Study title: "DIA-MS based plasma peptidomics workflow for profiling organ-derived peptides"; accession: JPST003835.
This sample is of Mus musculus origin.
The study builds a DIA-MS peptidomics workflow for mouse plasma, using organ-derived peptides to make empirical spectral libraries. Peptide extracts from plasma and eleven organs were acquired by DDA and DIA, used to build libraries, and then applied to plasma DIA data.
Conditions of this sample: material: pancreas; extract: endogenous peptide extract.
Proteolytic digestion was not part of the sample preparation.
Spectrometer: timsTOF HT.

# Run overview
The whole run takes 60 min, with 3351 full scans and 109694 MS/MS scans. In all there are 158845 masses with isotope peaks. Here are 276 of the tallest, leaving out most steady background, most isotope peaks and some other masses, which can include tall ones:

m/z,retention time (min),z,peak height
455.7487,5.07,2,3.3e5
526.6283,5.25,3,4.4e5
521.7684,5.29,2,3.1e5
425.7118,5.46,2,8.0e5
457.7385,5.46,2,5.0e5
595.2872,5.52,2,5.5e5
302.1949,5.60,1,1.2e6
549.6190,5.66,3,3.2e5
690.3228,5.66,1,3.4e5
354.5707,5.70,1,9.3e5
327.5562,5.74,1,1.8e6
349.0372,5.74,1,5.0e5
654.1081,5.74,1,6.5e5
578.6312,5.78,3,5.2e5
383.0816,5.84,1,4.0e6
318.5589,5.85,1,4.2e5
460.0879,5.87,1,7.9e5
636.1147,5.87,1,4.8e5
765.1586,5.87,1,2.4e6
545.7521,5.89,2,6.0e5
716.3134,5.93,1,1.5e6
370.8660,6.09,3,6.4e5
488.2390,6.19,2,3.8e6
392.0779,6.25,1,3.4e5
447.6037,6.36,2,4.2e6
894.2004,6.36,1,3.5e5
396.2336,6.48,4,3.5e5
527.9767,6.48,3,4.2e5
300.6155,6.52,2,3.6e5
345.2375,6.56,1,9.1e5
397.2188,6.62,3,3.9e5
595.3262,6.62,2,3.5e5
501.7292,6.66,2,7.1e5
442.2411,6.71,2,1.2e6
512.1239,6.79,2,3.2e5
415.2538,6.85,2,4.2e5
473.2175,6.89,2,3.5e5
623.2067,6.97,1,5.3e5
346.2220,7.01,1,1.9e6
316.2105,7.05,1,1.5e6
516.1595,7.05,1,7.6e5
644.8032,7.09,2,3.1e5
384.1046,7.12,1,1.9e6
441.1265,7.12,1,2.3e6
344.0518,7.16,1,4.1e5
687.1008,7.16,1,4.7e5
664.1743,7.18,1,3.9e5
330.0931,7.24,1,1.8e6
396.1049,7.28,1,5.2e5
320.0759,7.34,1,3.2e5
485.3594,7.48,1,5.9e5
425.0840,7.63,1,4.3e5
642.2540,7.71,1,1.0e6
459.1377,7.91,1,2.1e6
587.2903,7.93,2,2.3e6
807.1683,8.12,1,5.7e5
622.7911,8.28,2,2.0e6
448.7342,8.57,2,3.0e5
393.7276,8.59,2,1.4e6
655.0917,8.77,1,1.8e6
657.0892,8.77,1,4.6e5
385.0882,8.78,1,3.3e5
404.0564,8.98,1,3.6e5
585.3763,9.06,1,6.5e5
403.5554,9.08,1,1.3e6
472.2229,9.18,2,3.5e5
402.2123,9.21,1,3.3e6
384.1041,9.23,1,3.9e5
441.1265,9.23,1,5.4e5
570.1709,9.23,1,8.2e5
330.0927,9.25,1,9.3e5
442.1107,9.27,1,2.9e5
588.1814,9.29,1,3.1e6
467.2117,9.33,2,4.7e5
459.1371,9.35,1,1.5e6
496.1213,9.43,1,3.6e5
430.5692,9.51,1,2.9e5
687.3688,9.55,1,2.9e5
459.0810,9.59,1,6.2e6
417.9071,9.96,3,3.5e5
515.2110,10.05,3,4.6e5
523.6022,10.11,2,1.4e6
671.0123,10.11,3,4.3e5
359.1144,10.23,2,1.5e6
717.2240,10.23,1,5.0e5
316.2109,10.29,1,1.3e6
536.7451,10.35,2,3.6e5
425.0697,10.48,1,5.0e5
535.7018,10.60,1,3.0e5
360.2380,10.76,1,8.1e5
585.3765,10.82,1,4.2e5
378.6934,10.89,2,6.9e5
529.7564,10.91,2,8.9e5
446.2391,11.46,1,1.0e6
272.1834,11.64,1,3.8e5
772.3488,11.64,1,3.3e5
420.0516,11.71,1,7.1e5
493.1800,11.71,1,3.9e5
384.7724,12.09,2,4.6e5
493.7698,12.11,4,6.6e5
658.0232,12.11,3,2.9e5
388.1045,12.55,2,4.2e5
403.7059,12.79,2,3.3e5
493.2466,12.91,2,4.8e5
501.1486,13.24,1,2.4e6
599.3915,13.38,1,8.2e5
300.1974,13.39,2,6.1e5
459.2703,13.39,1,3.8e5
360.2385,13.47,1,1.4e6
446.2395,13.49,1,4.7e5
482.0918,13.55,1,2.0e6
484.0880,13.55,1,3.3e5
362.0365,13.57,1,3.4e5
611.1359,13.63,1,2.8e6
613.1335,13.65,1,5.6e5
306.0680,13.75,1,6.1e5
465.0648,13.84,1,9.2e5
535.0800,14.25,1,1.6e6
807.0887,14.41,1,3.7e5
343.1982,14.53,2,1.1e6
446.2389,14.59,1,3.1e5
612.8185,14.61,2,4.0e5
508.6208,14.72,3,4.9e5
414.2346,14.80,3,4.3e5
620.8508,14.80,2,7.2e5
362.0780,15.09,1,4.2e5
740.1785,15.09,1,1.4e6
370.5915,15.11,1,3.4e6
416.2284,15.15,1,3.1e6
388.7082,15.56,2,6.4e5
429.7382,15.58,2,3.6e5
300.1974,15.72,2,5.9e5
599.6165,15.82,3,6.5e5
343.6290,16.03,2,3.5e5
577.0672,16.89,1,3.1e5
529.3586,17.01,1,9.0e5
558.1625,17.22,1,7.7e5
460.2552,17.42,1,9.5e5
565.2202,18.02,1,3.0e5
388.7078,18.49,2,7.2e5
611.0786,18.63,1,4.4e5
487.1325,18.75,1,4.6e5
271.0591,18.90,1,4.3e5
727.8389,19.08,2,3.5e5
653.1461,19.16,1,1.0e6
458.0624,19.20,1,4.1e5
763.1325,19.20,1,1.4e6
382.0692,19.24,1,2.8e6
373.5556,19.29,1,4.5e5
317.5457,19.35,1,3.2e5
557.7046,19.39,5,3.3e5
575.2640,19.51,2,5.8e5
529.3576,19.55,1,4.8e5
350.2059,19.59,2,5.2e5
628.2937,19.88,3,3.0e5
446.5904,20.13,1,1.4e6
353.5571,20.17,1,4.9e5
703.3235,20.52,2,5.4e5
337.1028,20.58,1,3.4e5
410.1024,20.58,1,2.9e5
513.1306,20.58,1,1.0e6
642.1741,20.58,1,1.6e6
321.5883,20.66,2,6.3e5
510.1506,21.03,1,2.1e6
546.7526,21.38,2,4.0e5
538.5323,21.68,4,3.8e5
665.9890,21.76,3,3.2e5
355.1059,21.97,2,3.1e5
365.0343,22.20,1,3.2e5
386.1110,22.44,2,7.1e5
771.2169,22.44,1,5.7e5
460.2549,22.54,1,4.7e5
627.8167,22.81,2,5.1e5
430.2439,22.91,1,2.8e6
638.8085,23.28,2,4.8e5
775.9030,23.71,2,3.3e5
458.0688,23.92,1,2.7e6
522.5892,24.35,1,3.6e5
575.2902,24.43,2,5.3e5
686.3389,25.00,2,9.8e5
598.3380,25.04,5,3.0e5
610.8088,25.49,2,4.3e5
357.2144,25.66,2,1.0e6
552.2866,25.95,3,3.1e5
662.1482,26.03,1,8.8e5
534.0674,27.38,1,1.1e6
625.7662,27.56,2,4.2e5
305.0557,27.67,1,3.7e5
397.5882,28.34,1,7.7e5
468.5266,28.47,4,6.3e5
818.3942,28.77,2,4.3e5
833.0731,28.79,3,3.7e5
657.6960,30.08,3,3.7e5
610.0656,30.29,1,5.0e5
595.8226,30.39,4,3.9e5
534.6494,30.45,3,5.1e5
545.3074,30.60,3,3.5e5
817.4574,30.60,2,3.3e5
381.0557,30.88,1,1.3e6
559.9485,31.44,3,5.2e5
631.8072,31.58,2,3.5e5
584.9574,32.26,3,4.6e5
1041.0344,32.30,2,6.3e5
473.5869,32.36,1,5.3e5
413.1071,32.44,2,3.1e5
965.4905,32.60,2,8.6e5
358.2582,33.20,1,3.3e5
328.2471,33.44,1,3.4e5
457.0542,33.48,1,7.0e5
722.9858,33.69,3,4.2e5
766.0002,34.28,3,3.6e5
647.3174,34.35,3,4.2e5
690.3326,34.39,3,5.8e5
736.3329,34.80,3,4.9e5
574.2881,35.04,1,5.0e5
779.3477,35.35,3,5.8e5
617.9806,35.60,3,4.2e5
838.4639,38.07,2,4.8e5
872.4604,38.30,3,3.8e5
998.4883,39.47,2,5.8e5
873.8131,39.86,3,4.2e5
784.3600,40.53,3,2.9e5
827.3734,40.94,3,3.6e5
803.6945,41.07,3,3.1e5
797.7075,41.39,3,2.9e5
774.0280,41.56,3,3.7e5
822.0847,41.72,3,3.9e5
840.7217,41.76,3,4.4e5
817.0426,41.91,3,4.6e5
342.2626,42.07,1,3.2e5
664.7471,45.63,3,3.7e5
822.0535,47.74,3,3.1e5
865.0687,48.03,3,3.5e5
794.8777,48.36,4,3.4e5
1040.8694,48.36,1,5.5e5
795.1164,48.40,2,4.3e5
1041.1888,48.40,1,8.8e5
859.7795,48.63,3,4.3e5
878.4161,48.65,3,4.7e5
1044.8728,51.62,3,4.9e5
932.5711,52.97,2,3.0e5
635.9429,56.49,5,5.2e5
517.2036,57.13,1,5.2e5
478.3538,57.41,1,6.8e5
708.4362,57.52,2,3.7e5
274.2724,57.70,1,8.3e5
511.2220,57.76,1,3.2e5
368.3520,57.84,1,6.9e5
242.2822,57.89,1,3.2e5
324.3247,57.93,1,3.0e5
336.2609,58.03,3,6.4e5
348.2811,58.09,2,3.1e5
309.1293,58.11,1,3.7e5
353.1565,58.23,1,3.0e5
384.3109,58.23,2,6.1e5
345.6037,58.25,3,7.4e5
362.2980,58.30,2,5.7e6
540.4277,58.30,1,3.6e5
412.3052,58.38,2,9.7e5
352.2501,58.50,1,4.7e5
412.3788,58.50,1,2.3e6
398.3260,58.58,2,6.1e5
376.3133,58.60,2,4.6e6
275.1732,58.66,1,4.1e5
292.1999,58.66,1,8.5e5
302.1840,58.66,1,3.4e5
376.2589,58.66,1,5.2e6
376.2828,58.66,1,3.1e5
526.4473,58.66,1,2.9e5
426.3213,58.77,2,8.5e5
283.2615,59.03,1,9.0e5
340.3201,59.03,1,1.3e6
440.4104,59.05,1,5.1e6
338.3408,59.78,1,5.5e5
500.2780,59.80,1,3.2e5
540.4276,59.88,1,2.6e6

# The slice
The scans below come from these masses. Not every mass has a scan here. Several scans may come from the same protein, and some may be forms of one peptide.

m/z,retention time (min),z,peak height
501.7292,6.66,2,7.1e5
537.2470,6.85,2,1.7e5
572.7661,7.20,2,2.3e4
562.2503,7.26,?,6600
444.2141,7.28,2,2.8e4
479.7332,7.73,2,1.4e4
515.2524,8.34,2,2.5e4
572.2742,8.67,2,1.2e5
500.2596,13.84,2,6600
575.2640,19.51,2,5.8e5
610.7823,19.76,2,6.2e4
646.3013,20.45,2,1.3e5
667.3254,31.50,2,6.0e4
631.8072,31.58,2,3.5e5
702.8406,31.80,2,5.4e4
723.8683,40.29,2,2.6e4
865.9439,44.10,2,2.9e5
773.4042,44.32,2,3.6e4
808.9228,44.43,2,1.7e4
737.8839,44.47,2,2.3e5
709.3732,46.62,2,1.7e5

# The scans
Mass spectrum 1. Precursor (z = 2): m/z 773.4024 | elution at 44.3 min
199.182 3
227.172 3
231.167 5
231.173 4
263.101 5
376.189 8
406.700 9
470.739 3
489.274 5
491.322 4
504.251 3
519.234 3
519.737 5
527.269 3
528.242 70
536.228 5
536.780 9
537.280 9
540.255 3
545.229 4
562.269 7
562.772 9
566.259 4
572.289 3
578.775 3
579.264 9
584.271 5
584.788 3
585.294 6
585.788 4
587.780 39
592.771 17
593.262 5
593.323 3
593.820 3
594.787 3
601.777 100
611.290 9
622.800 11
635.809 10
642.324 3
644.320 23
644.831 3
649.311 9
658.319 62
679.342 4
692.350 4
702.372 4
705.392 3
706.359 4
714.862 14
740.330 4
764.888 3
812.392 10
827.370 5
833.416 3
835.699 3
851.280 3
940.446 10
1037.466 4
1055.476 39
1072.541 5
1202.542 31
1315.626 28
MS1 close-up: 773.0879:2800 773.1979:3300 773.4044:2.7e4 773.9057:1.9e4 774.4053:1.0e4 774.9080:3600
Assignments: y2 = 231.173, int. DF = 263.101, int. LDF = 376.189, int. LDFL = 489.274, y4 = 491.322, b10-H2O(2+) = 519.234, b10-NH3(2+) = 519.737, b10(2+) = 528.242, b11-H2O(2+) = 592.771, b11-NH3(2+) = 593.262, b11(2+) = 601.777, b6 = 611.290, b12-H2O(2+) = 649.311, b12(2+) = 658.319, b13(2+) = 714.862, b7 = 740.330, precursor-NH3(2+) = 764.888, b8 = 827.370, b9 = 940.446, b10-H2O = 1037.466, b10 = 1055.476, b11 = 1202.542, b12 = 1315.626
Possible identities:
1. AGDPNRESLDFLLV (99%)
From: Islet amyloid polypeptide (Iapp, P12968)

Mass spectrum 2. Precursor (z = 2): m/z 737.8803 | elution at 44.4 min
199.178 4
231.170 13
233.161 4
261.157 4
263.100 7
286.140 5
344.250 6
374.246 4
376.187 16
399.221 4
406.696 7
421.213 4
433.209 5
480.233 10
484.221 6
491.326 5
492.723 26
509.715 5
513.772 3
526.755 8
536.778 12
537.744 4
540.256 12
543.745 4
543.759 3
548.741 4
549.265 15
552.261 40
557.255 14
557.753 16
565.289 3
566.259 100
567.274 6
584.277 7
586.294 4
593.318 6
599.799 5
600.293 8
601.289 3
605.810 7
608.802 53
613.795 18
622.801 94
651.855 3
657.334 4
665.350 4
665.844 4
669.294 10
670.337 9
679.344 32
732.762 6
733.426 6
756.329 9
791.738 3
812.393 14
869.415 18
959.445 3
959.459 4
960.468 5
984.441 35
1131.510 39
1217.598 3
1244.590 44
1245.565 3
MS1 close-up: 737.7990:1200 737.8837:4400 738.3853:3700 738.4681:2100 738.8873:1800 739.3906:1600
Against scan 1, the neutral mass is about 71.04 Da lighter. The peaks in common include scan 1's y2 and y4. Shifted by that mass: that scan's b6 to 540.256 (b5 here), b7 to 669.294 (b6 here), b8 to 756.329 (b7 here), b9 to 869.415 (b8 here), b10 to 984.441 (b9 here).
Assignments: y2 = 231.170, y3 = 344.250, int. FLL = 374.246, int. LDF = 376.187, y4 = 491.326, b9(2+) = 492.723, b5 = 540.256, b10-H2O(2+) = 557.255, b10-NH3(2+) = 557.753, b10(2+) = 566.259, int. PNRES = 584.277, b11-H2O(2+) = 613.795, b11(2+) = 622.801, y11(2+) = 651.855, b6 = 669.294, b12-H2O(2+) = 670.337, b12(2+) = 679.344, b7 = 756.329, b8 = 869.415, b9 = 984.441, b10 = 1131.510, b11 = 1244.590
Possible identities:
1. GDPNRESLDFLLV (99%)
From: Islet amyloid polypeptide (Iapp, P12968)

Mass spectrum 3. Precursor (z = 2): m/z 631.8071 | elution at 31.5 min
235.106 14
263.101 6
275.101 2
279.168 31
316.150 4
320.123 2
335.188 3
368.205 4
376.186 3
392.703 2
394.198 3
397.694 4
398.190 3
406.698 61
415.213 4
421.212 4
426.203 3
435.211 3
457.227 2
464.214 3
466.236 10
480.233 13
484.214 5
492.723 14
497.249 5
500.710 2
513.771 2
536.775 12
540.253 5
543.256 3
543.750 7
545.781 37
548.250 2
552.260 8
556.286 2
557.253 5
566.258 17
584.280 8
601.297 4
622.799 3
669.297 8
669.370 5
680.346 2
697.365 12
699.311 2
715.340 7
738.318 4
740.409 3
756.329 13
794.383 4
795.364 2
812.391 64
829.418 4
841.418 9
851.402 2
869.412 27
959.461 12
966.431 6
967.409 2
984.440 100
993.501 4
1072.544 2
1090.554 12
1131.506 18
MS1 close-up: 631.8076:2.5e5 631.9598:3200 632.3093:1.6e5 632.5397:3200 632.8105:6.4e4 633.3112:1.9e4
Relative to scan 2, the neutral mass is about 212.15 Da lighter. Recurring here: scan 2's b5, b6, b7, b8, b9, b9(2+), b10 and b10(2+). Moved by the same mass, divided by the ion's charge: that scan's y11(2+) to 545.781 (y9(2+) here).
Assignments: int. DF-CO = 235.106, int. DF = 263.101, y2 = 279.168, int. SLD = 316.150, int. PNR = 368.205, y3-H2O = 376.186, y3 = 394.198, b8-H2O(2+) = 426.203, b8(2+) = 435.211, b9-NH3(2+) = 484.214, b9(2+) = 492.723, y8(2+) = 497.249, y9-H2O(2+) = 536.775, b5 = 540.253, y9(2+) = 545.781, b10-H2O(2+) = 557.253, b10(2+) = 566.258, int. PNRES = 584.280, precursor-H2O(2+) = 622.799, b6 = 669.297, int. PNRESL = 697.365, b7-H2O = 738.318, b7 = 756.329, a8 = 841.418, b8-H2O = 851.402, b8 = 869.412, b9-H2O = 966.431, b9-NH3 = 967.409, b9 = 984.440, y8 = 993.501, y9-H2O = 1072.544, y9 = 1090.554, b10 = 1131.506
Possible identities:
1. GDPNRESLDFL (99%)
From: Islet amyloid polypeptide (Iapp, P12968)

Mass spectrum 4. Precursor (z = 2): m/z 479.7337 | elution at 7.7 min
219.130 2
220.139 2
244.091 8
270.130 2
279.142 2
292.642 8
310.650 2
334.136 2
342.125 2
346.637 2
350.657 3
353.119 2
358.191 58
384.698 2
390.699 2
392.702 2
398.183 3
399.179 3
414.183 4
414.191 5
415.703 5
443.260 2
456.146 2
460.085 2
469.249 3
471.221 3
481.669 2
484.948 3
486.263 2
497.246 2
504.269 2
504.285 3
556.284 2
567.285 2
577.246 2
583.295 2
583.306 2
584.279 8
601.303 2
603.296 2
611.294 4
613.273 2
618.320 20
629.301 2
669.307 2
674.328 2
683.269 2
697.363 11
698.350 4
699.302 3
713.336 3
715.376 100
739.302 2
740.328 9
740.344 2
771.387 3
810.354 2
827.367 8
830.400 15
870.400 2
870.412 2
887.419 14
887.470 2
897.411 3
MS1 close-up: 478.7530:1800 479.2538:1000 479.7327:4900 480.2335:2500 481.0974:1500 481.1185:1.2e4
Compared with scan 1, the neutral mass is about 587.34 Da lighter. Recurring here: scan 1's b6, b7 and b8.
Assignments: y2 = 219.130, b3 = 244.091, y6(2+) = 358.191, b8(2+) = 414.183, y7(2+) = 415.703, precursor-NH3(2+) = 471.221, y4-H2O = 486.263, int. PNRE = 497.246, y4 = 504.285, a6 = 583.295, int. PNRES = 584.279, y5-NH3 = 601.303, b6 = 611.294, y5 = 618.320, y6-H2O = 697.363, y6-NH3 = 698.350, y6 = 715.376, b7 = 740.328, b8-NH3 = 810.354, b8 = 827.367, y7 = 830.400, y8-NH3 = 870.400, y8 = 887.419
Possible identities:
1. AGDPNRESL (99%)
From: Islet amyloid polypeptide (Iapp, P12968)

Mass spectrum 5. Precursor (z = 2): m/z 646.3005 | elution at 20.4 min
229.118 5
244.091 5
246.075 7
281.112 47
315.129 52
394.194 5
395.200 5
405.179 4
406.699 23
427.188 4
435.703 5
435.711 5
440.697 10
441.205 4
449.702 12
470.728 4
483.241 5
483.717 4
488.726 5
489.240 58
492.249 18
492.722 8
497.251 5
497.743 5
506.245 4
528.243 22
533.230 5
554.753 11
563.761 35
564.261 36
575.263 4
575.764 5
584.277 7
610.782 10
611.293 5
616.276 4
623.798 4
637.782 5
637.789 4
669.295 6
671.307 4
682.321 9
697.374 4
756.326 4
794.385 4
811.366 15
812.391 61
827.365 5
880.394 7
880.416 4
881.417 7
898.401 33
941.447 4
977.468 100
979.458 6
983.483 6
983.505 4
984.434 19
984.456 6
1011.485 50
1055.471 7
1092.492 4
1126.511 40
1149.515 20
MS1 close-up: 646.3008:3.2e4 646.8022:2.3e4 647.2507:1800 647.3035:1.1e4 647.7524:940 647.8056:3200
Assignments: int. LD = 229.118, int. AGD = 244.091, y2 = 281.112, b4 = 315.129, y3 = 394.194, b9-H2O(2+) = 440.697, b9(2+) = 449.702, y8(2+) = 489.240, b10(2+) = 506.245, b11-H2O(2+) = 554.753, b11(2+) = 563.761, b11(2+) iso1 = 564.261, y10(2+) = 575.263, y10(2+) iso1 = 575.764, int. PNRES = 584.277, y11(2+) = 610.782, precursor-NH3(2+) = 637.789, b7 = 682.321, b8 = 811.366, b9-H2O = 880.394, y7 = 880.416, b9 = 898.401, y8 = 977.468, a10 = 983.483, b10 = 1011.485, y9 = 1092.492, b11 = 1126.511, y10 = 1149.515
Possible identities:
1. AAGDPNRESLDF (99%)
From: Islet amyloid polypeptide (Iapp, P12968)

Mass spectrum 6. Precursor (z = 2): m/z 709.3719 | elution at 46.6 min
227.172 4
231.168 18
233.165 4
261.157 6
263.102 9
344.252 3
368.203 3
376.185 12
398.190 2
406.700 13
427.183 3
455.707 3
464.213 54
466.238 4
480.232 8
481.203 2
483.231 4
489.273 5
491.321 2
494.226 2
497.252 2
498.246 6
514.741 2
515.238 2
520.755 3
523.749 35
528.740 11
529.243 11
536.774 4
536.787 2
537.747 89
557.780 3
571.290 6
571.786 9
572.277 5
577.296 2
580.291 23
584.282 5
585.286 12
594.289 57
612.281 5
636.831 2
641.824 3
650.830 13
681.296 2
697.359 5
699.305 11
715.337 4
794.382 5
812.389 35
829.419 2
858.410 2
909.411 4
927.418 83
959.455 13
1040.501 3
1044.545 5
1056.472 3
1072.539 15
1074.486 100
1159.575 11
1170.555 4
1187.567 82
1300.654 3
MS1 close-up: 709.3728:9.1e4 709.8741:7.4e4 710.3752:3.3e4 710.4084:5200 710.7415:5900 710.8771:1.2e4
Against scan 2, the neutral mass is about 57.02 Da lighter. Recurring here: scan 2's y2, y3 and y4. Moved by the same mass, divided by the ion's charge: that scan's b5 to 483.231 (b4 here), b7 to 699.305 (b6 here), b8 to 812.389 (b7 here), b9 to 927.418 (b8 here), b9(2+) to 464.213 (b8(2+) here).
Assignments: y2 = 231.168, int. FL-CO = 233.165, int. FL = 261.157, int. DF = 263.102, y3 = 344.252, int. PNR = 368.203, int. LDF = 376.185, b7-NH3(2+) = 398.190, b7(2+) = 406.700, b8(2+) = 464.213, b4 = 483.231, int. LDFL = 489.273, y4 = 491.321, b9-H2O(2+) = 528.740, b9-H2O(2+) iso1 = 529.243, b9(2+) = 537.747, int. PNRES = 584.282, b10-H2O(2+) = 585.286, b10(2+) = 594.289, b11-H2O(2+) = 641.824, b11(2+) = 650.830, b6-H2O = 681.296, int. PNRESL = 697.359, b6 = 699.305, b7-H2O = 794.382, b7 = 812.389, b8-H2O = 909.411, b8 = 927.418, b9-H2O = 1056.472, b9 = 1074.486, a10 = 1159.575, b10 = 1187.567, b11 = 1300.654
Possible identities:
1. DPNRESLDFLLV (99%)
From: Islet amyloid polypeptide (Iapp, P12968)

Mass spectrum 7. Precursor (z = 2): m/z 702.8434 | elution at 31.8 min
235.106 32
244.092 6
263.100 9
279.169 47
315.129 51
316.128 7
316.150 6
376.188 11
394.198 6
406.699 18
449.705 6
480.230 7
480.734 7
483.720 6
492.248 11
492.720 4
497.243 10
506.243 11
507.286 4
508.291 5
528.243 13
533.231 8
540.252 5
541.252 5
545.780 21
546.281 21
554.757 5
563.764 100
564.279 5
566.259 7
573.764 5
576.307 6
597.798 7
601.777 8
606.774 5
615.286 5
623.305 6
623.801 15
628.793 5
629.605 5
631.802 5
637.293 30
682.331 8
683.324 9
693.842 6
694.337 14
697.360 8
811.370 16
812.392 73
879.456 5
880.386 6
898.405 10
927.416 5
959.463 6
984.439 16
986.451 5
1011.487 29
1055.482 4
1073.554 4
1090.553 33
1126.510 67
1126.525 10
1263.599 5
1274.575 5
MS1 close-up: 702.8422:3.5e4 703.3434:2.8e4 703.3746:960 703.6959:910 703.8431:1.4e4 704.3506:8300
Compared with scan 5, this peptide measures about 113.09 Da heavier. Shared peaks include scan 5's b7, b8, b9, b9(2+), b10, b10(2+), b11 and b11(2+). Moved by the same mass, divided by the ion's charge: that scan's y2 to 394.198 (y3 here), y3 to 507.286 (y4 here), y8 to 1090.553 (y9 here), y8(2+) to 545.780 (y9(2+) here), y10(2+) to 631.802 (y11(2+) here).
Assignments: int. AGD = 244.092, y2 = 279.169, b4 = 315.129, int. SLD = 316.150, y3-H2O = 376.188, y3 = 394.198, b9(2+) = 449.705, b10-H2O(2+) = 497.243, b10(2+) = 506.243, y4 = 507.286, y9(2+) = 545.780, y9(2+) iso1 = 546.281, b11-H2O(2+) = 554.757, b11(2+) = 563.764, y5-H2O = 576.307, b12-NH3(2+) = 628.793, y11(2+) = 631.802, b12(2+) = 637.293, b7 = 682.331, precursor-H2O(2+) = 693.842, precursor-NH3(2+) = 694.337, int. PNRESL = 697.360, b8 = 811.370, y7 = 879.456, b9-H2O = 880.386, b9 = 898.405, b10 = 1011.487, y9 = 1090.553, b11 = 1126.510
Possible identities:
1. AAGDPNRESLDFL (99%)
From: Islet amyloid polypeptide (Iapp, P12968)

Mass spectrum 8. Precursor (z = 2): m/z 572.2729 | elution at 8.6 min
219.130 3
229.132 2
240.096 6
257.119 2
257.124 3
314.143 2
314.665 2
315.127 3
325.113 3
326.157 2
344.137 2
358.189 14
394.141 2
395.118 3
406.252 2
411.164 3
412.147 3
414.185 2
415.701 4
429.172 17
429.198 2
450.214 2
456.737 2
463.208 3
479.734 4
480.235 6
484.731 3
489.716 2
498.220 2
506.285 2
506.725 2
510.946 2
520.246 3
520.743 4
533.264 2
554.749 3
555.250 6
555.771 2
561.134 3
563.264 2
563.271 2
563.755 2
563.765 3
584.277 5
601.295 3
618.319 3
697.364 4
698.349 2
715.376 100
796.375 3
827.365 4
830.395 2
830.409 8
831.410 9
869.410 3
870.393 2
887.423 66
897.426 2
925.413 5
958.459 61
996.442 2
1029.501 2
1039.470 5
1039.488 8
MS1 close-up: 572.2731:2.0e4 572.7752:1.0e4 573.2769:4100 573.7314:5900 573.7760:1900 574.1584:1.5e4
Against scan 4, the neutral mass is about 185.08 Da heavier. The peaks in common include scan 4's y2, y5, y6, y6(2+), y7, y7(2+) and y8. Shifted by that mass, divided by the ion's charge: scan 4's b3 to 429.172 (b5 here), b6 to 796.375 (b8 here), b7 to 925.413 (b9 here), b8(2+) to 506.725 (b10(2+) here).
Assignments: y2 = 219.130, a3 = 229.132, b3-NH3 = 240.096, b3 = 257.124, b4 = 314.143, int. AAGD = 315.127, y6(2+) = 358.189, b5-H2O = 411.164, b5-NH3 = 412.147, y7(2+) = 415.701, b5 = 429.172, b9(2+) = 463.208, y9(2+) = 479.734, b10-NH3(2+) = 498.220, b10(2+) = 506.725, precursor-H2O(2+) = 563.264, precursor-NH3(2+) = 563.765, int. PNRES = 584.277, y5-NH3 = 601.295, y5 = 618.319, y6-H2O = 697.364, y6-NH3 = 698.349, y6 = 715.376, b8 = 796.375, y7 = 830.395, y8-H2O = 869.410, y8-NH3 = 870.393, y8 = 887.423, b9 = 925.413, y9 = 958.459, y10 = 1029.501
Possible identities:
1. NAAGDPNRESL (99%)
From: Islet amyloid polypeptide (Iapp, P12968)

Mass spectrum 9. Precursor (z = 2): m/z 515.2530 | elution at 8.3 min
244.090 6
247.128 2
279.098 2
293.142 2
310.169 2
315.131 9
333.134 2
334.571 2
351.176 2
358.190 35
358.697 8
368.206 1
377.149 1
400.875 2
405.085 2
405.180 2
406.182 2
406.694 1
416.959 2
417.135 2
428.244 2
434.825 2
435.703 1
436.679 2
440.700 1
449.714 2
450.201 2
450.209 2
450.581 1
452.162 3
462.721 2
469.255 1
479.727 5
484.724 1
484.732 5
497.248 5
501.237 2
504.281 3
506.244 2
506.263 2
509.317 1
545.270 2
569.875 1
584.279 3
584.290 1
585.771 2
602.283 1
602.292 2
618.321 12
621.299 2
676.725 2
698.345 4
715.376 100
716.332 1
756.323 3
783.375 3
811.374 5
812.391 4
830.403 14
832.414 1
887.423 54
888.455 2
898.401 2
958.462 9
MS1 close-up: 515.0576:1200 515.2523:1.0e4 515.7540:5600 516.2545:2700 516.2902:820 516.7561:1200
Compared with scan 4, the neutral mass is about 71.04 Da heavier. The peaks in common include that scan's y4, y5, y6, y6(2+), y7 and y8. Shifted by that mass: scan 4's b3 to 315.131 (b4 here), b7 to 811.374 (b8 here), b8 to 898.401 (b9 here).
Assignments: b4 = 315.131, y6(2+) = 358.190, int. PNR = 368.206, b8(2+) = 406.182, y7-H2O(2+) = 406.694, y8-NH3(2+) = 435.703, b9-H2O(2+) = 440.700, y9(2+) = 479.727, int. PNRE = 497.248, y4 = 504.281, precursor-H2O(2+) = 506.244, int. PNRES = 584.279, y5 = 618.321, y6-NH3 = 698.345, y6 = 715.376, a8 = 783.375, b8 = 811.374, y7-H2O = 812.391, y7 = 830.403, y8 = 887.423, b9 = 898.401, y9 = 958.462
Possible identities:
1. AAGDPNRESL (99%)
From: Islet amyloid polypeptide (Iapp, P12968)

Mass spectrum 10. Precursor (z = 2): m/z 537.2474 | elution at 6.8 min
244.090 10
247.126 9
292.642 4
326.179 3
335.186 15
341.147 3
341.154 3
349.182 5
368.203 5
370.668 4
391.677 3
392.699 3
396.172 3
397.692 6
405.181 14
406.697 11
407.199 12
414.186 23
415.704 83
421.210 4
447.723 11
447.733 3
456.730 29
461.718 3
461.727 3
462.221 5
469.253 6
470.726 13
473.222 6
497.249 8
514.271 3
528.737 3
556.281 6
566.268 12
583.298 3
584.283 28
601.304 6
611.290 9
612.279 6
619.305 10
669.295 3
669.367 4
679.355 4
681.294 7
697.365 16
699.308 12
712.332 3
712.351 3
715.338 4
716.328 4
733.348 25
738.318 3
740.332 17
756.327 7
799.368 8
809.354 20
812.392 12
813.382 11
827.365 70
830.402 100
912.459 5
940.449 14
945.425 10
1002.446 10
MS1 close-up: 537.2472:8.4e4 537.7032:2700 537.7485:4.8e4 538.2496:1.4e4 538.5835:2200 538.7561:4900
Against scan 4, the neutral mass is about 115.03 Da heavier. The peaks in common include scan 4's b3, b6, b7, b8 and b8(2+). Shifted by that mass, divided by the ion's charge: scan 4's y4 to 619.305 (y5 here), y5 to 733.348 (y6 here), y6 to 830.402 (y7 here), y6(2+) to 415.704 (y7(2+) here), y7 to 945.425 (y8 here).
Assignments: b3 = 244.090, y2 = 247.126, b4 = 341.147, int. PNR = 368.203, b7(2+) = 370.668, b8-H2O(2+) = 405.181, y7-H2O(2+) = 406.697, b8(2+) = 414.186, y7(2+) = 415.704, b9-H2O(2+) = 461.727, b9(2+) = 470.726, y8(2+) = 473.222, int. PNRE = 497.249, precursor-NH3(2+) = 528.737, a6 = 583.298, int. PNRES = 584.283, b6 = 611.290, y5 = 619.305, int. PNRESL = 697.365, a7 = 712.332, y6-H2O = 715.338, y6-NH3 = 716.328, y6 = 733.348, b7 = 740.332, a8 = 799.368, b8-H2O = 809.354, y7-H2O = 812.392, y7-NH3 = 813.382, b8 = 827.365, y7 = 830.402, a9 = 912.459, b9 = 940.449, y8 = 945.425, y9 = 1002.446
Possible identities:
1. AGDPNRESLD (99%)
From: Islet amyloid polypeptide (Iapp, P12968)

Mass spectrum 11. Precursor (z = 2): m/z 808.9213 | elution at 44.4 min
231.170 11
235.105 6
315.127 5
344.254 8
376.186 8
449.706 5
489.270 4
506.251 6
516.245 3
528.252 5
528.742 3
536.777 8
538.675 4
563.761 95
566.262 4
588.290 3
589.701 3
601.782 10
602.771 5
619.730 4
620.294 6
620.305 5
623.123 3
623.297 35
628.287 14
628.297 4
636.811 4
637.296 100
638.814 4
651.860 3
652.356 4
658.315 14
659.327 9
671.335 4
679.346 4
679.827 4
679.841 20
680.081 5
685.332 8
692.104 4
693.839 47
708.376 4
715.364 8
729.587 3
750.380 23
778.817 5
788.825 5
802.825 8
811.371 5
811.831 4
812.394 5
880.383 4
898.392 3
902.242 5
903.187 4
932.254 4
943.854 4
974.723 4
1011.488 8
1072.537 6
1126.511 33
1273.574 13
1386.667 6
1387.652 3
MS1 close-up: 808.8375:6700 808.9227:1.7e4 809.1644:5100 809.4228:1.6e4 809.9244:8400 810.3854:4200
Relative to scan 1, this peptide measures about 71.04 Da heavier. The peaks in common include scan 1's y2. Shifted by that mass, divided by the ion's charge: scan 1's b7 to 811.371 (b8 here), b8 to 898.392 (b9 here), b9 to 1011.488 (b10 here), b10 to 1126.511 (b11 here), b10(2+) to 563.761 (b11(2+) here).
Assignments: y2 = 231.170, b4 = 315.127, y3 = 344.254, int. LDF = 376.186, b9(2+) = 449.706, int. LDFL = 489.270, b10(2+) = 506.251, b11(2+) = 563.761, b12-H2O(2+) = 628.287, b12(2+) = 637.296, y11(2+) = 651.860, y11(2+) iso1 = 652.356, b13-NH3(2+) = 685.332, b13(2+) = 693.839, b14(2+) = 750.380, b8 = 811.371, b9-H2O = 880.383, b9 = 898.392, b10 = 1011.488, b11 = 1126.511, b12 = 1273.574, b13 = 1386.667
Possible identities:
1. AAGDPNRESLDFLLV (99%)
From: Islet amyloid polypeptide (Iapp, P12968)

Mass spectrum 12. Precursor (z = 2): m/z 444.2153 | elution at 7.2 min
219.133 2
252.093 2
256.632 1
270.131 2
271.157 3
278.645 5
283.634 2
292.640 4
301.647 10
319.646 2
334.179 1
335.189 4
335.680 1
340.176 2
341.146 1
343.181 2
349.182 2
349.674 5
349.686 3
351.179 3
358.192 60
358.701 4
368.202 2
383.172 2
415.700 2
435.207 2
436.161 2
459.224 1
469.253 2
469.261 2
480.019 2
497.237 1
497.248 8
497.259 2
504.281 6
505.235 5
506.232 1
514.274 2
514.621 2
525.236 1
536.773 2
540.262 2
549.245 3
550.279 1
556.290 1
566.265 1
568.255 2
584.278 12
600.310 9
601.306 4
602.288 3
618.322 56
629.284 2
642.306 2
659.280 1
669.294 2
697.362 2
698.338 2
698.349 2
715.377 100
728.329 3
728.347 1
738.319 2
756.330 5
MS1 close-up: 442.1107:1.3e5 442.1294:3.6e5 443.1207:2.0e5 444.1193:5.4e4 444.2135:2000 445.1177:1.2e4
Compared with scan 4, the neutral mass is about 71.04 Da lighter. The peaks in common include that scan's y2, y4, y5, y6, y6(2+) and y7(2+). Moved by the same mass: that scan's b6 to 540.262 (b5 here), b7 to 669.294 (b6 here), b8 to 756.330 (b7 here).
Assignments: y2 = 219.133, b3-H2O = 252.093, y6-H2O(2+) = 349.182, y6-NH3(2+) = 349.674, y6(2+) = 358.192, y7(2+) = 415.700, precursor-H2O(2+) = 435.207, int. PNRE = 497.248, y4 = 504.281, b5 = 540.262, int. PNRES = 584.278, y5-H2O = 600.310, y5-NH3 = 601.306, y5 = 618.322, b6 = 669.294, y6-H2O = 697.362, y6-NH3 = 698.349, y6 = 715.377, b7-H2O = 738.319, b7 = 756.330
Possible identities:
1. GDPNRESL (99%)
From: Islet amyloid polypeptide (Iapp, P12968)

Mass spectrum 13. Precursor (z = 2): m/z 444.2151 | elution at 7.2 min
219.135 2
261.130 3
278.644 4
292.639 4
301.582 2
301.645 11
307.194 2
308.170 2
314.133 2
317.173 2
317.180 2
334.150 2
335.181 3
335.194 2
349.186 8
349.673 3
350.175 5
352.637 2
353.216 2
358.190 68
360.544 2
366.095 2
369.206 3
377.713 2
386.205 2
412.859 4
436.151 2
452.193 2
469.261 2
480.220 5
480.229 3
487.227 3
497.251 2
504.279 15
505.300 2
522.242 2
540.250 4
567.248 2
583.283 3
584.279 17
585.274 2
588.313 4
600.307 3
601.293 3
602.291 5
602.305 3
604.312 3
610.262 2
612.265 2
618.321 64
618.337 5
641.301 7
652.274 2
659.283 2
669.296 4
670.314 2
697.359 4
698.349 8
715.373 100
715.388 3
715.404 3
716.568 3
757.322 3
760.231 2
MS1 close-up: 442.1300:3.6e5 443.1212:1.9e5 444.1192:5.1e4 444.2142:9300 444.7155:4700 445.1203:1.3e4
Same precursor as scan 12 and at about the same time. Shared peaks include that scan's b5, b6, y2, y4, y5, y6 and y6(2+).
Assignments: y2 = 219.135, y6-H2O(2+) = 349.186, y6-NH3(2+) = 349.673, y6(2+) = 358.190, int. NRES = 487.227, y4 = 504.279, b5-H2O = 522.242, b5 = 540.250, int. PNRES = 584.279, y5-H2O = 600.307, y5-NH3 = 601.293, y5 = 618.321, a6 = 641.301, b6-NH3 = 652.274, b6 = 669.296, y6-H2O = 697.359, y6-NH3 = 698.349, y6 = 715.373
Possible identities:
1. GDPNRESL (99%)
From: Islet amyloid polypeptide (Iapp, P12968)

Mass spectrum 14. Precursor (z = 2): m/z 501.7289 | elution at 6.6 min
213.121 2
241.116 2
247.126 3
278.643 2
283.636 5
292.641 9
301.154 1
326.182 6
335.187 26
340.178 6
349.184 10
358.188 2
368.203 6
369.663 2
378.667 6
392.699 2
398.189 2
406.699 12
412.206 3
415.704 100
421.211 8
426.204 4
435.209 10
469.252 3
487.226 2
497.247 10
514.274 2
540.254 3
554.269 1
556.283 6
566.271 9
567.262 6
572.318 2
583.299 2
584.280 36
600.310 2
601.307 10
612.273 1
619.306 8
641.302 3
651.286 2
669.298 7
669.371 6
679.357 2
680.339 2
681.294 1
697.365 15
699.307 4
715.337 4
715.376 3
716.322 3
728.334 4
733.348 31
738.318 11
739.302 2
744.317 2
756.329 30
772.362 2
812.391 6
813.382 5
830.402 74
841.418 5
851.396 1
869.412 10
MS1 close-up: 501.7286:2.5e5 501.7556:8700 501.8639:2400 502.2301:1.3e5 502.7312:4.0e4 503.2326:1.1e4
Relative to scan 10, this peptide measures about 71.04 Da lighter. The peaks in common include scan 10's y2, y5, y6, y7 and y7(2+). Shifted by that mass, divided by the ion's charge: scan 10's b6 to 540.254 (b5 here), b7 to 669.298 (b6 here), b8 to 756.329 (b7 here), b8(2+) to 378.667 (b7(2+) here), b9 to 869.412 (b8 here).
Assignments: y2 = 247.126, y5-H2O(2+) = 301.154, int. PNR = 368.203, b7-H2O(2+) = 369.663, b7(2+) = 378.667, y7-H2O(2+) = 406.699, y7(2+) = 415.704, b8-H2O(2+) = 426.204, b8(2+) = 435.209, int. NRES = 487.226, int. PNRE = 497.247, b5 = 540.254, int. PNRES = 584.280, y5 = 619.306, a6 = 641.302, b6-H2O = 651.286, b6 = 669.298, int. PNRESL = 697.365, y6-H2O = 715.337, y6-NH3 = 716.322, a7 = 728.334, y6 = 733.348, b7-H2O = 738.318, b7-NH3 = 739.302, b7 = 756.329, y7-H2O = 812.391, y7-NH3 = 813.382, y7 = 830.402, a8 = 841.418, b8-H2O = 851.396, b8 = 869.412
Possible identities:
1. GDPNRESLD (99%)
From: Islet amyloid polypeptide (Iapp, P12968)

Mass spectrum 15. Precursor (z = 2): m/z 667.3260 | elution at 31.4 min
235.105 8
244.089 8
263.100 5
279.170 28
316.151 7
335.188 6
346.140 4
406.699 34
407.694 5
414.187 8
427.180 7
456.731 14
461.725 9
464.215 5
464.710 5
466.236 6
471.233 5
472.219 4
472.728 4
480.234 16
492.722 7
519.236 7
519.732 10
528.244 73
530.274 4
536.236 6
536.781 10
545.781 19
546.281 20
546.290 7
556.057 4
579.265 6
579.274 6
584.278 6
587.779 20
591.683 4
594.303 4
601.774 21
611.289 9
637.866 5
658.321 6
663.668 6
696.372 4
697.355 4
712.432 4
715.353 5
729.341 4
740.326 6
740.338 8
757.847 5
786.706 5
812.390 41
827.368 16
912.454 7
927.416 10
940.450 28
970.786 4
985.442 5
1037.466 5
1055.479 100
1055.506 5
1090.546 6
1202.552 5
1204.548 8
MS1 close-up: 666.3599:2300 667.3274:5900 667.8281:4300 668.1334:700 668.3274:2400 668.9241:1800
Relative to scan 7, this peptide measures about 71.03 Da lighter. The peaks in common include scan 7's y2, y9 and y9(2+). Shifted by that mass, divided by the ion's charge: scan 7's b4 to 244.089 (b3 here), b7 to 611.289 (b6 here), b8 to 740.338 (b7 here), b9 to 827.368 (b8 here), b9(2+) to 414.187 (b8(2+) here).
Assignments: b3 = 244.089, y2 = 279.170, int. SLD = 316.151, b8(2+) = 414.187, b9-H2O(2+) = 461.725, b10-H2O(2+) = 519.236, b10-NH3(2+) = 519.732, b10(2+) = 528.244, y9-H2O(2+) = 536.781, y9(2+) = 545.781, y9(2+) iso1 = 546.281, int. PNRES = 584.278, y5 = 594.303, b11(2+) = 601.774, b6 = 611.289, precursor-H2O(2+) = 658.321, b7 = 740.338, b8 = 827.368, a9 = 912.454, b9 = 940.450, b10-H2O = 1037.466, b10 = 1055.479, y9 = 1090.546, b11 = 1202.552
Possible identities:
1. AGDPNRESLDFL (99%)
From: Islet amyloid polypeptide (Iapp, P12968)

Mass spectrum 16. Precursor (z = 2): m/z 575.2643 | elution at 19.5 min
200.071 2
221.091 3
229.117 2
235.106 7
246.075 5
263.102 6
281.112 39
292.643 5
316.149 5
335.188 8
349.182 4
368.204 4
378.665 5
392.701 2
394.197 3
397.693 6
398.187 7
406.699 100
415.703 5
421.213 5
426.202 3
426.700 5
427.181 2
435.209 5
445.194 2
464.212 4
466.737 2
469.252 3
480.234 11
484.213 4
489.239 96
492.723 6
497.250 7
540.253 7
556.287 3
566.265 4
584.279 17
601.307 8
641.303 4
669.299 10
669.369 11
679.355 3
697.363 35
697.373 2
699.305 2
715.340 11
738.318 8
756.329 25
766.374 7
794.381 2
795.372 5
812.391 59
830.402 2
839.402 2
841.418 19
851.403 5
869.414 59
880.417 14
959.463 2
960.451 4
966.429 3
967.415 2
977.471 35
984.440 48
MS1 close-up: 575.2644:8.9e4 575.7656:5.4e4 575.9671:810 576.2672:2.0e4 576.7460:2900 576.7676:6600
Compared with scan 3, the neutral mass is about 113.09 Da lighter. The peaks in common include that scan's b5, b6, b7, b8, b8(2+), b9 and b9(2+). Shifted by that mass, divided by the ion's charge: that scan's y3 to 281.112 (y2 here), y8 to 880.417 (y7 here), y9 to 977.471 (y8 here), y9(2+) to 489.239 (y8(2+) here).
Assignments: int. LD = 229.117, y2-H2O = 263.102, y2 = 281.112, int. SLD = 316.149, int. PNR = 368.204, b7(2+) = 378.665, y3 = 394.197, b8-H2O(2+) = 426.202, b8-NH3(2+) = 426.700, b8(2+) = 435.209, int. ESLD = 445.194, y8-H2O(2+) = 480.234, b9-NH3(2+) = 484.213, y8(2+) = 489.239, b9(2+) = 492.723, int. PNRE = 497.250, b5 = 540.253, int. PNRES = 584.279, a6 = 641.303, b6 = 669.299, int. PNRESL = 697.363, b7-H2O = 738.318, b7 = 756.329, y6 = 766.374, a8 = 841.418, b8-H2O = 851.403, b8 = 869.414, y7 = 880.417, y8-H2O = 959.463, y8-NH3 = 960.451, b9-H2O = 966.429, b9-NH3 = 967.415, y8 = 977.471, b9 = 984.440
Possible identities:
1. GDPNRESLDF (99%)
From: Islet amyloid polypeptide (Iapp, P12968)

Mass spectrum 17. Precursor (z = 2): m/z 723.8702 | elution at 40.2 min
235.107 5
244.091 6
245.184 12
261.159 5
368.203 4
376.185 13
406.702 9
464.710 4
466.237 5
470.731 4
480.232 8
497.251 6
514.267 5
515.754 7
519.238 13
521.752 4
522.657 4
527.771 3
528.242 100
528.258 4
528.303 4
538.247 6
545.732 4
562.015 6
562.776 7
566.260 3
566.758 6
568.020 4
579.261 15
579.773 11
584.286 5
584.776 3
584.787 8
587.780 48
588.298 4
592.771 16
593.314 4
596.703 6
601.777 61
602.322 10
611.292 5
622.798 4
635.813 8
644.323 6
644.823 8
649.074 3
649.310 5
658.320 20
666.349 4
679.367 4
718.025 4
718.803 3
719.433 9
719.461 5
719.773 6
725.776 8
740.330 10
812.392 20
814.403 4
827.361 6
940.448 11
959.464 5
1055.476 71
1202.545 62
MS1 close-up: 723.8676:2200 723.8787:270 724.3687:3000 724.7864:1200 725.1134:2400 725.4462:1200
Against scan 1, this peptide measures about 99.06 Da lighter. The peaks in common include scan 1's b7, b8, b9, b10, b10(2+), b11, b11(2+) and b12(2+).
Assignments: b3 = 244.091, y2 = 245.184, int. FL = 261.159, int. PNR = 368.203, int. LDF = 376.185, b9(2+) = 470.731, int. PNRE = 497.251, b10-H2O(2+) = 519.238, b10(2+) = 528.242, b11-H2O(2+) = 592.771, y10-H2O(2+) = 593.314, b11(2+) = 601.777, y10(2+) = 602.322, b6 = 611.292, b12-H2O(2+) = 649.310, b12(2+) = 658.320, b7 = 740.330, b8 = 827.361, b9 = 940.448, b10 = 1055.476, b11 = 1202.545
Possible identities:
1. AGDPNRESLDFLL (99%)
From: Islet amyloid polypeptide (Iapp, P12968)

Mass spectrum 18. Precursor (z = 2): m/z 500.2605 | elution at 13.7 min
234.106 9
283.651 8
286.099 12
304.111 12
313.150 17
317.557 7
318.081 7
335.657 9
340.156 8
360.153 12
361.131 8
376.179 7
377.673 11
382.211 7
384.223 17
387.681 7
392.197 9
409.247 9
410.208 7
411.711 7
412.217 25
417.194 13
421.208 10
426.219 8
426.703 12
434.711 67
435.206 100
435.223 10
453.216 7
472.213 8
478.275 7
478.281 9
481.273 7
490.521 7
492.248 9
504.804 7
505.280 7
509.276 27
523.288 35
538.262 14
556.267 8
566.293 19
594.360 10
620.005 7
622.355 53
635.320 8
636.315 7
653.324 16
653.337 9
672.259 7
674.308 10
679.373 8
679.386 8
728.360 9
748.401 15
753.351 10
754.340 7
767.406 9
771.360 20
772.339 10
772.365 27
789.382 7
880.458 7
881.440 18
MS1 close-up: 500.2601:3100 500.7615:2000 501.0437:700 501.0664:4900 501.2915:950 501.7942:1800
Assignments: y2 = 234.106, y3-NH3 = 304.111, int. PTN = 313.150, y4-H2O = 360.153, y4-NH3 = 361.131, b4 = 409.247, int. PTNV = 412.217, b5-H2O = 505.280, int. PPTNV = 509.276, b5 = 523.288, int. PPTNVG = 566.293, a6 = 594.360, b6 = 622.355, y7-H2O = 674.308, b7 = 679.373, b8-H2O = 748.401, y8-H2O = 771.360, y8-NH3 = 772.339, y8 = 789.382, b9 = 880.458
Possible identities:
1. LPPTNVGSNT (99%)
From: Islet amyloid polypeptide (Iapp, P12968)

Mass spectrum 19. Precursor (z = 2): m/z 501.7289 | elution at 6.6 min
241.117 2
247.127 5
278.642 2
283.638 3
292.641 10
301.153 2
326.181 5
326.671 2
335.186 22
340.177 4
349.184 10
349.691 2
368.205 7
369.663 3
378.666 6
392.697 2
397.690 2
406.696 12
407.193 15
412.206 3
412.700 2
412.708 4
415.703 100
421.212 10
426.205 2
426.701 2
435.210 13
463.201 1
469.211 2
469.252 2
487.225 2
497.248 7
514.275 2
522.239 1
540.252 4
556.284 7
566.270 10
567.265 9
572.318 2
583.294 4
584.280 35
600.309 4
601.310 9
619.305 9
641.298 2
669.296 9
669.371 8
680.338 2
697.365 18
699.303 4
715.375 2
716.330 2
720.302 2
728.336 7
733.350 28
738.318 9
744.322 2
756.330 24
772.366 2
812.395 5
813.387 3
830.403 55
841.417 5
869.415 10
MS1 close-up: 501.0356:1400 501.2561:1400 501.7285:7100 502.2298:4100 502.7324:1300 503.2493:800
Same precursor as scan 14 and at about the same time. The peaks in common include scan 14's b7(2+), b8, b8(2+), y2, y5, y6, y7 and y7(2+).
Assignments: y2 = 247.127, y5-H2O(2+) = 301.153, int. PNR = 368.205, b7-H2O(2+) = 369.663, b7(2+) = 378.666, y7-H2O(2+) = 406.696, y7-NH3(2+) = 407.193, y7(2+) = 415.703, b8-H2O(2+) = 426.205, b8-NH3(2+) = 426.701, b8(2+) = 435.210, y4 = 463.201, int. NRES = 487.225, int. PNRE = 497.248, b5-H2O = 522.239, b5 = 540.252, int. PNRES = 584.280, y5 = 619.305, a6 = 641.298, b6 = 669.296, int. PNRESL = 697.365, y6-NH3 = 716.330, a7 = 728.336, y6 = 733.350, b7-H2O = 738.318, b7 = 756.330, y7-H2O = 812.395, y7 = 830.403, a8 = 841.417, b8 = 869.415
Possible identities:
1. GDPNRESLD (99%)
From: Islet amyloid polypeptide (Iapp, P12968)

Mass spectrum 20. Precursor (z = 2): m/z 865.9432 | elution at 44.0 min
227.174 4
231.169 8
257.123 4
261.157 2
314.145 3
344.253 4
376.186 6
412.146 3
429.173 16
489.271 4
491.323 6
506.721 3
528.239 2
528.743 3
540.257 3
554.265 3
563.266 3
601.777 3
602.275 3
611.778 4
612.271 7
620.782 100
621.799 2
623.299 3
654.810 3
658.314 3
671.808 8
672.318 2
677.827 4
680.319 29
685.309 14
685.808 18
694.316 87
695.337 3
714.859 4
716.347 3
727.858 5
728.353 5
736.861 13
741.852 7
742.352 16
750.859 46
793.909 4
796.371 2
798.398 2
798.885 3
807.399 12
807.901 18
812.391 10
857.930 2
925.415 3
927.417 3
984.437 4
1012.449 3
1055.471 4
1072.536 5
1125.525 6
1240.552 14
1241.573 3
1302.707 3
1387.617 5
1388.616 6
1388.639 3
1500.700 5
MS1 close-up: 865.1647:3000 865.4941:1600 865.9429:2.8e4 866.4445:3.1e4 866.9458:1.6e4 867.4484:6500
Compared with scan 11, this peptide measures about 114.04 Da heavier. Shared peaks include scan 11's y2 and y3. Shifted by that mass, divided by the ion's charge: scan 11's b4 to 429.173 (b5 here), b8 to 925.415 (b9 here), b9 to 1012.449 (b10 here), b9(2+) to 506.721 (b10(2+) here), b10 to 1125.525 (b11 here).
Assignments: int. LL = 227.174, y2 = 231.169, b3 = 257.123, int. FL = 261.157, b4 = 314.145, y3 = 344.253, int. LDF = 376.186, b5-NH3 = 412.146, b5 = 429.173, int. LDFL = 489.271, y4 = 491.323, b10(2+) = 506.721, b11-H2O(2+) = 554.265, b11(2+) = 563.266, b12-H2O(2+) = 611.778, b12-NH3(2+) = 612.271, b12(2+) = 620.782, b13-H2O(2+) = 685.309, b13-NH3(2+) = 685.808, b13(2+) = 694.316, b14-H2O(2+) = 741.852, b14-NH3(2+) = 742.352, b14(2+) = 750.859, b8 = 796.371, b15-H2O(2+) = 798.398, b15-NH3(2+) = 798.885, b15(2+) = 807.399, b15(2+) iso1 = 807.901, b9 = 925.415, b10 = 1012.449, b11 = 1125.525, b12 = 1240.552, y11 = 1302.707, b13 = 1387.617, b13 iso1 = 1388.616, b14 = 1500.700
Possible identities:
1. NAAGDPNRESLDFLLV (99%)
From: Islet amyloid polypeptide (Iapp, P12968)

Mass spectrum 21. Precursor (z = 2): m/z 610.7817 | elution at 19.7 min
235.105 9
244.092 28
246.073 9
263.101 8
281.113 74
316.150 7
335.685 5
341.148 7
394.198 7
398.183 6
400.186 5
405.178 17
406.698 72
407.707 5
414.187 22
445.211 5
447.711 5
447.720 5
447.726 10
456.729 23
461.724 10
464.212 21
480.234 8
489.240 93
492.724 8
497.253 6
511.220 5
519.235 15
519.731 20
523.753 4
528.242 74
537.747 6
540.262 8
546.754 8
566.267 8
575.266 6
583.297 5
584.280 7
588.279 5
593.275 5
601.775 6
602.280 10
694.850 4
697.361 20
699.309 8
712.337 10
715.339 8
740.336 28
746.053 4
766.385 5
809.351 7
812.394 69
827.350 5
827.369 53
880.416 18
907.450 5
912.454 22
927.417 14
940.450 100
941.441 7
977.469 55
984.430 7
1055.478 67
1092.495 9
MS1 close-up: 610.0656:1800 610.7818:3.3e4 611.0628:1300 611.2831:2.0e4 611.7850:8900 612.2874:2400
Relative to scan 16, the neutral mass is about 71.03 Da heavier. Shared peaks include that scan's y2, y3, y6, y7, y8 and y8(2+). Moved by the same mass, divided by the ion's charge: scan 16's b6 to 740.336 (b7 here), b7 to 827.369 (b8 here), b7(2+) to 414.187 (b8(2+) here), b8 to 940.450 (b9 here), b9 to 1055.478 (b10 here).
Assignments: b3 = 244.092, y2-H2O = 263.101, y2 = 281.113, int. SLD = 316.150, b4 = 341.148, y3 = 394.198, b8-H2O(2+) = 405.178, b8(2+) = 414.187, b9-H2O(2+) = 461.724, y8-H2O(2+) = 480.234, y8(2+) = 489.240, b10-H2O(2+) = 519.235, b10-NH3(2+) = 519.731, b10(2+) = 528.242, y9-H2O(2+) = 537.747, y9(2+) = 546.754, y10-H2O(2+) = 566.267, y10(2+) = 575.266, int. PNRES = 584.280, b6-H2O = 593.275, precursor-H2O(2+) = 601.775, int. PNRESL = 697.361, a7 = 712.337, b7 = 740.336, y6 = 766.385, b8-H2O = 809.351, b8 = 827.369, y7 = 880.416, a9 = 912.454, b9 = 940.450, y8 = 977.469, b10 = 1055.478, y9 = 1092.495
Possible identities:
1. AGDPNRESLDF (99%)
From: Islet amyloid polypeptide (Iapp, P12968)

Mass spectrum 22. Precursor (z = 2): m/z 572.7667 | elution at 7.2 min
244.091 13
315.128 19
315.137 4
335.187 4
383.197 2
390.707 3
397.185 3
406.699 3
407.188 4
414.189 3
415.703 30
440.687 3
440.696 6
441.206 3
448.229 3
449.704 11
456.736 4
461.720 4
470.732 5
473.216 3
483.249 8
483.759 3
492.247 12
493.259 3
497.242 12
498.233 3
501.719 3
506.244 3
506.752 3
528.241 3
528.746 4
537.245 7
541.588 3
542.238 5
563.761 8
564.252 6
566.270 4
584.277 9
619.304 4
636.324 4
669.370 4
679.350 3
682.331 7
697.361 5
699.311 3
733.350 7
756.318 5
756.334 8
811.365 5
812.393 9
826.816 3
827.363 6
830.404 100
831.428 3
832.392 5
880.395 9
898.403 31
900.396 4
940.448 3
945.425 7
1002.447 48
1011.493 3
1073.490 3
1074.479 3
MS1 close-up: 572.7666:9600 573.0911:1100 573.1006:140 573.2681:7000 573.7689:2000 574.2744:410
Against scan 10, the neutral mass is about 71.04 Da heavier. Recurring here: scan 10's y5, y6, y7, y7(2+), y8, y8(2+) and y9. Shifted by that mass, divided by the ion's charge: scan 10's b3 to 315.128 (b4 here), b6 to 682.331 (b7 here), b7 to 811.365 (b8 here), b8 to 898.403 (b9 here), b8(2+) to 449.704 (b9(2+) here).
Assignments: int. AGD = 244.091, b4 = 315.128, b8-H2O(2+) = 397.185, y7-H2O(2+) = 406.699, y7-NH3(2+) = 407.188, y7(2+) = 415.703, b9-H2O(2+) = 440.696, b9(2+) = 449.704, y8(2+) = 473.216, b10-H2O(2+) = 497.242, y9(2+) = 501.719, b10(2+) = 506.244, y10-H2O(2+) = 528.241, y10-H2O(2+) iso1 = 528.746, y10(2+) = 537.245, precursor-H2O(2+) = 563.761, precursor-NH3(2+) = 564.252, int. PNRES = 584.277, y5 = 619.304, b7 = 682.331, int. PNRESL = 697.361, y6 = 733.350, b8 = 811.365, y7-H2O = 812.393, y7 = 830.404, b9-H2O = 880.395, b9 = 898.403, y8 = 945.425, y9 = 1002.447, b10 = 1011.493, y10 = 1073.490
Possible identities:
1. AAGDPNRESLD (99%)
From: Islet amyloid polypeptide (Iapp, P12968)

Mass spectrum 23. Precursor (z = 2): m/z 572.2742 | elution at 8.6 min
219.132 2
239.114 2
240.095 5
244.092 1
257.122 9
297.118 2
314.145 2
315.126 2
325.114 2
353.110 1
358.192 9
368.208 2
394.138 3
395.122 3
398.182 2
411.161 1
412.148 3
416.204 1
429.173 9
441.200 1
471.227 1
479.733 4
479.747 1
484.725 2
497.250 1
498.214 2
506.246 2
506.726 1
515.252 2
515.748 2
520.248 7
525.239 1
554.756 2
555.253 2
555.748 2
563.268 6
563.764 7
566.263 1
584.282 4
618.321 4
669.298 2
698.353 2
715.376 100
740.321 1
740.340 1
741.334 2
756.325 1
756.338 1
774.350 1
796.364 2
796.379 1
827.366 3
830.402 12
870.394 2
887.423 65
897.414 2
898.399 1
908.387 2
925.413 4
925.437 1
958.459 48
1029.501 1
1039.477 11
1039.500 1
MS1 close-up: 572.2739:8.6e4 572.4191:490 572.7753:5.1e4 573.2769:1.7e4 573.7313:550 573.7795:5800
The same precursor as scan 8 and at about the same time. Shared peaks include scan 8's y5, y6, y6(2+), y7, y8, y9, y9(2+) and y10.
Assignments: y2 = 219.132, b3-H2O = 239.114, b3-NH3 = 240.095, int. AGD = 244.092, b3 = 257.122, b4-NH3 = 297.118, b4 = 314.145, y6(2+) = 358.192, b5-H2O = 411.161, b5-NH3 = 412.148, b5 = 429.173, y9(2+) = 479.733, int. PNRE = 497.250, b10-NH3(2+) = 498.214, y10-H2O(2+) = 506.246, b10(2+) = 506.726, y10(2+) = 515.252, precursor-H2O(2+) = 563.268, precursor-NH3(2+) = 563.764, int. PNRES = 584.282, y5 = 618.321, y6-NH3 = 698.353, y6 = 715.376, b8 = 796.364, y7 = 830.402, y8-NH3 = 870.394, y8 = 887.423, a9 = 897.414, b9-NH3 = 908.387, b9 = 925.413, y9 = 958.459, y10 = 1029.501
Possible identities:
1. NAAGDPNRESL (99%)
From: Islet amyloid polypeptide (Iapp, P12968)

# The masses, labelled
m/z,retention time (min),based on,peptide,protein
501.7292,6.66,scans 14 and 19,GDPNRESLD,Iapp
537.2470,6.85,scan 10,AGDPNRESLD,Iapp
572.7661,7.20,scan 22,AAGDPNRESLD,Iapp
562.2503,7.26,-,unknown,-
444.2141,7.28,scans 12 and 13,GDPNRESL,Iapp
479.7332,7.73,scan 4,AGDPNRESL,Iapp
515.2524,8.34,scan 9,AAGDPNRESL,Iapp
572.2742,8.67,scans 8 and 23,NAAGDPNRESL,Iapp
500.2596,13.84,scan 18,LPPTNVGSNT,Iapp
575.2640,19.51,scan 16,GDPNRESLDF,Iapp
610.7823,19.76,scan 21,AGDPNRESLDF,Iapp
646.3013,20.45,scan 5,AAGDPNRESLDF,Iapp
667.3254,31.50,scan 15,AGDPNRESLDFL,Iapp
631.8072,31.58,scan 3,GDPNRESLDFL,Iapp
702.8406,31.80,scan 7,AAGDPNRESLDFL,Iapp
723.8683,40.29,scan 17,AGDPNRESLDFLL,Iapp
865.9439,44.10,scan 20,NAAGDPNRESLDFLLV,Iapp
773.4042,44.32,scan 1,AGDPNRESLDFLLV,Iapp
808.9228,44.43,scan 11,AAGDPNRESLDFLLV,Iapp
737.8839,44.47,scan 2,GDPNRESLDFLLV,Iapp
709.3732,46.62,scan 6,DPNRESLDFLLV,Iapp

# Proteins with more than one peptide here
- Scans 1, 2, 3, 4, 5, 6, 7, 8, 9, 10, 11, 12, 13, 14, 15, 16, 17, 18, 19, 20, 21, 22 and 23: 20 peptides of Islet amyloid polypeptide (Iapp, P12968). These scans cover residues 64-73 and 78-93 of its 93 residues.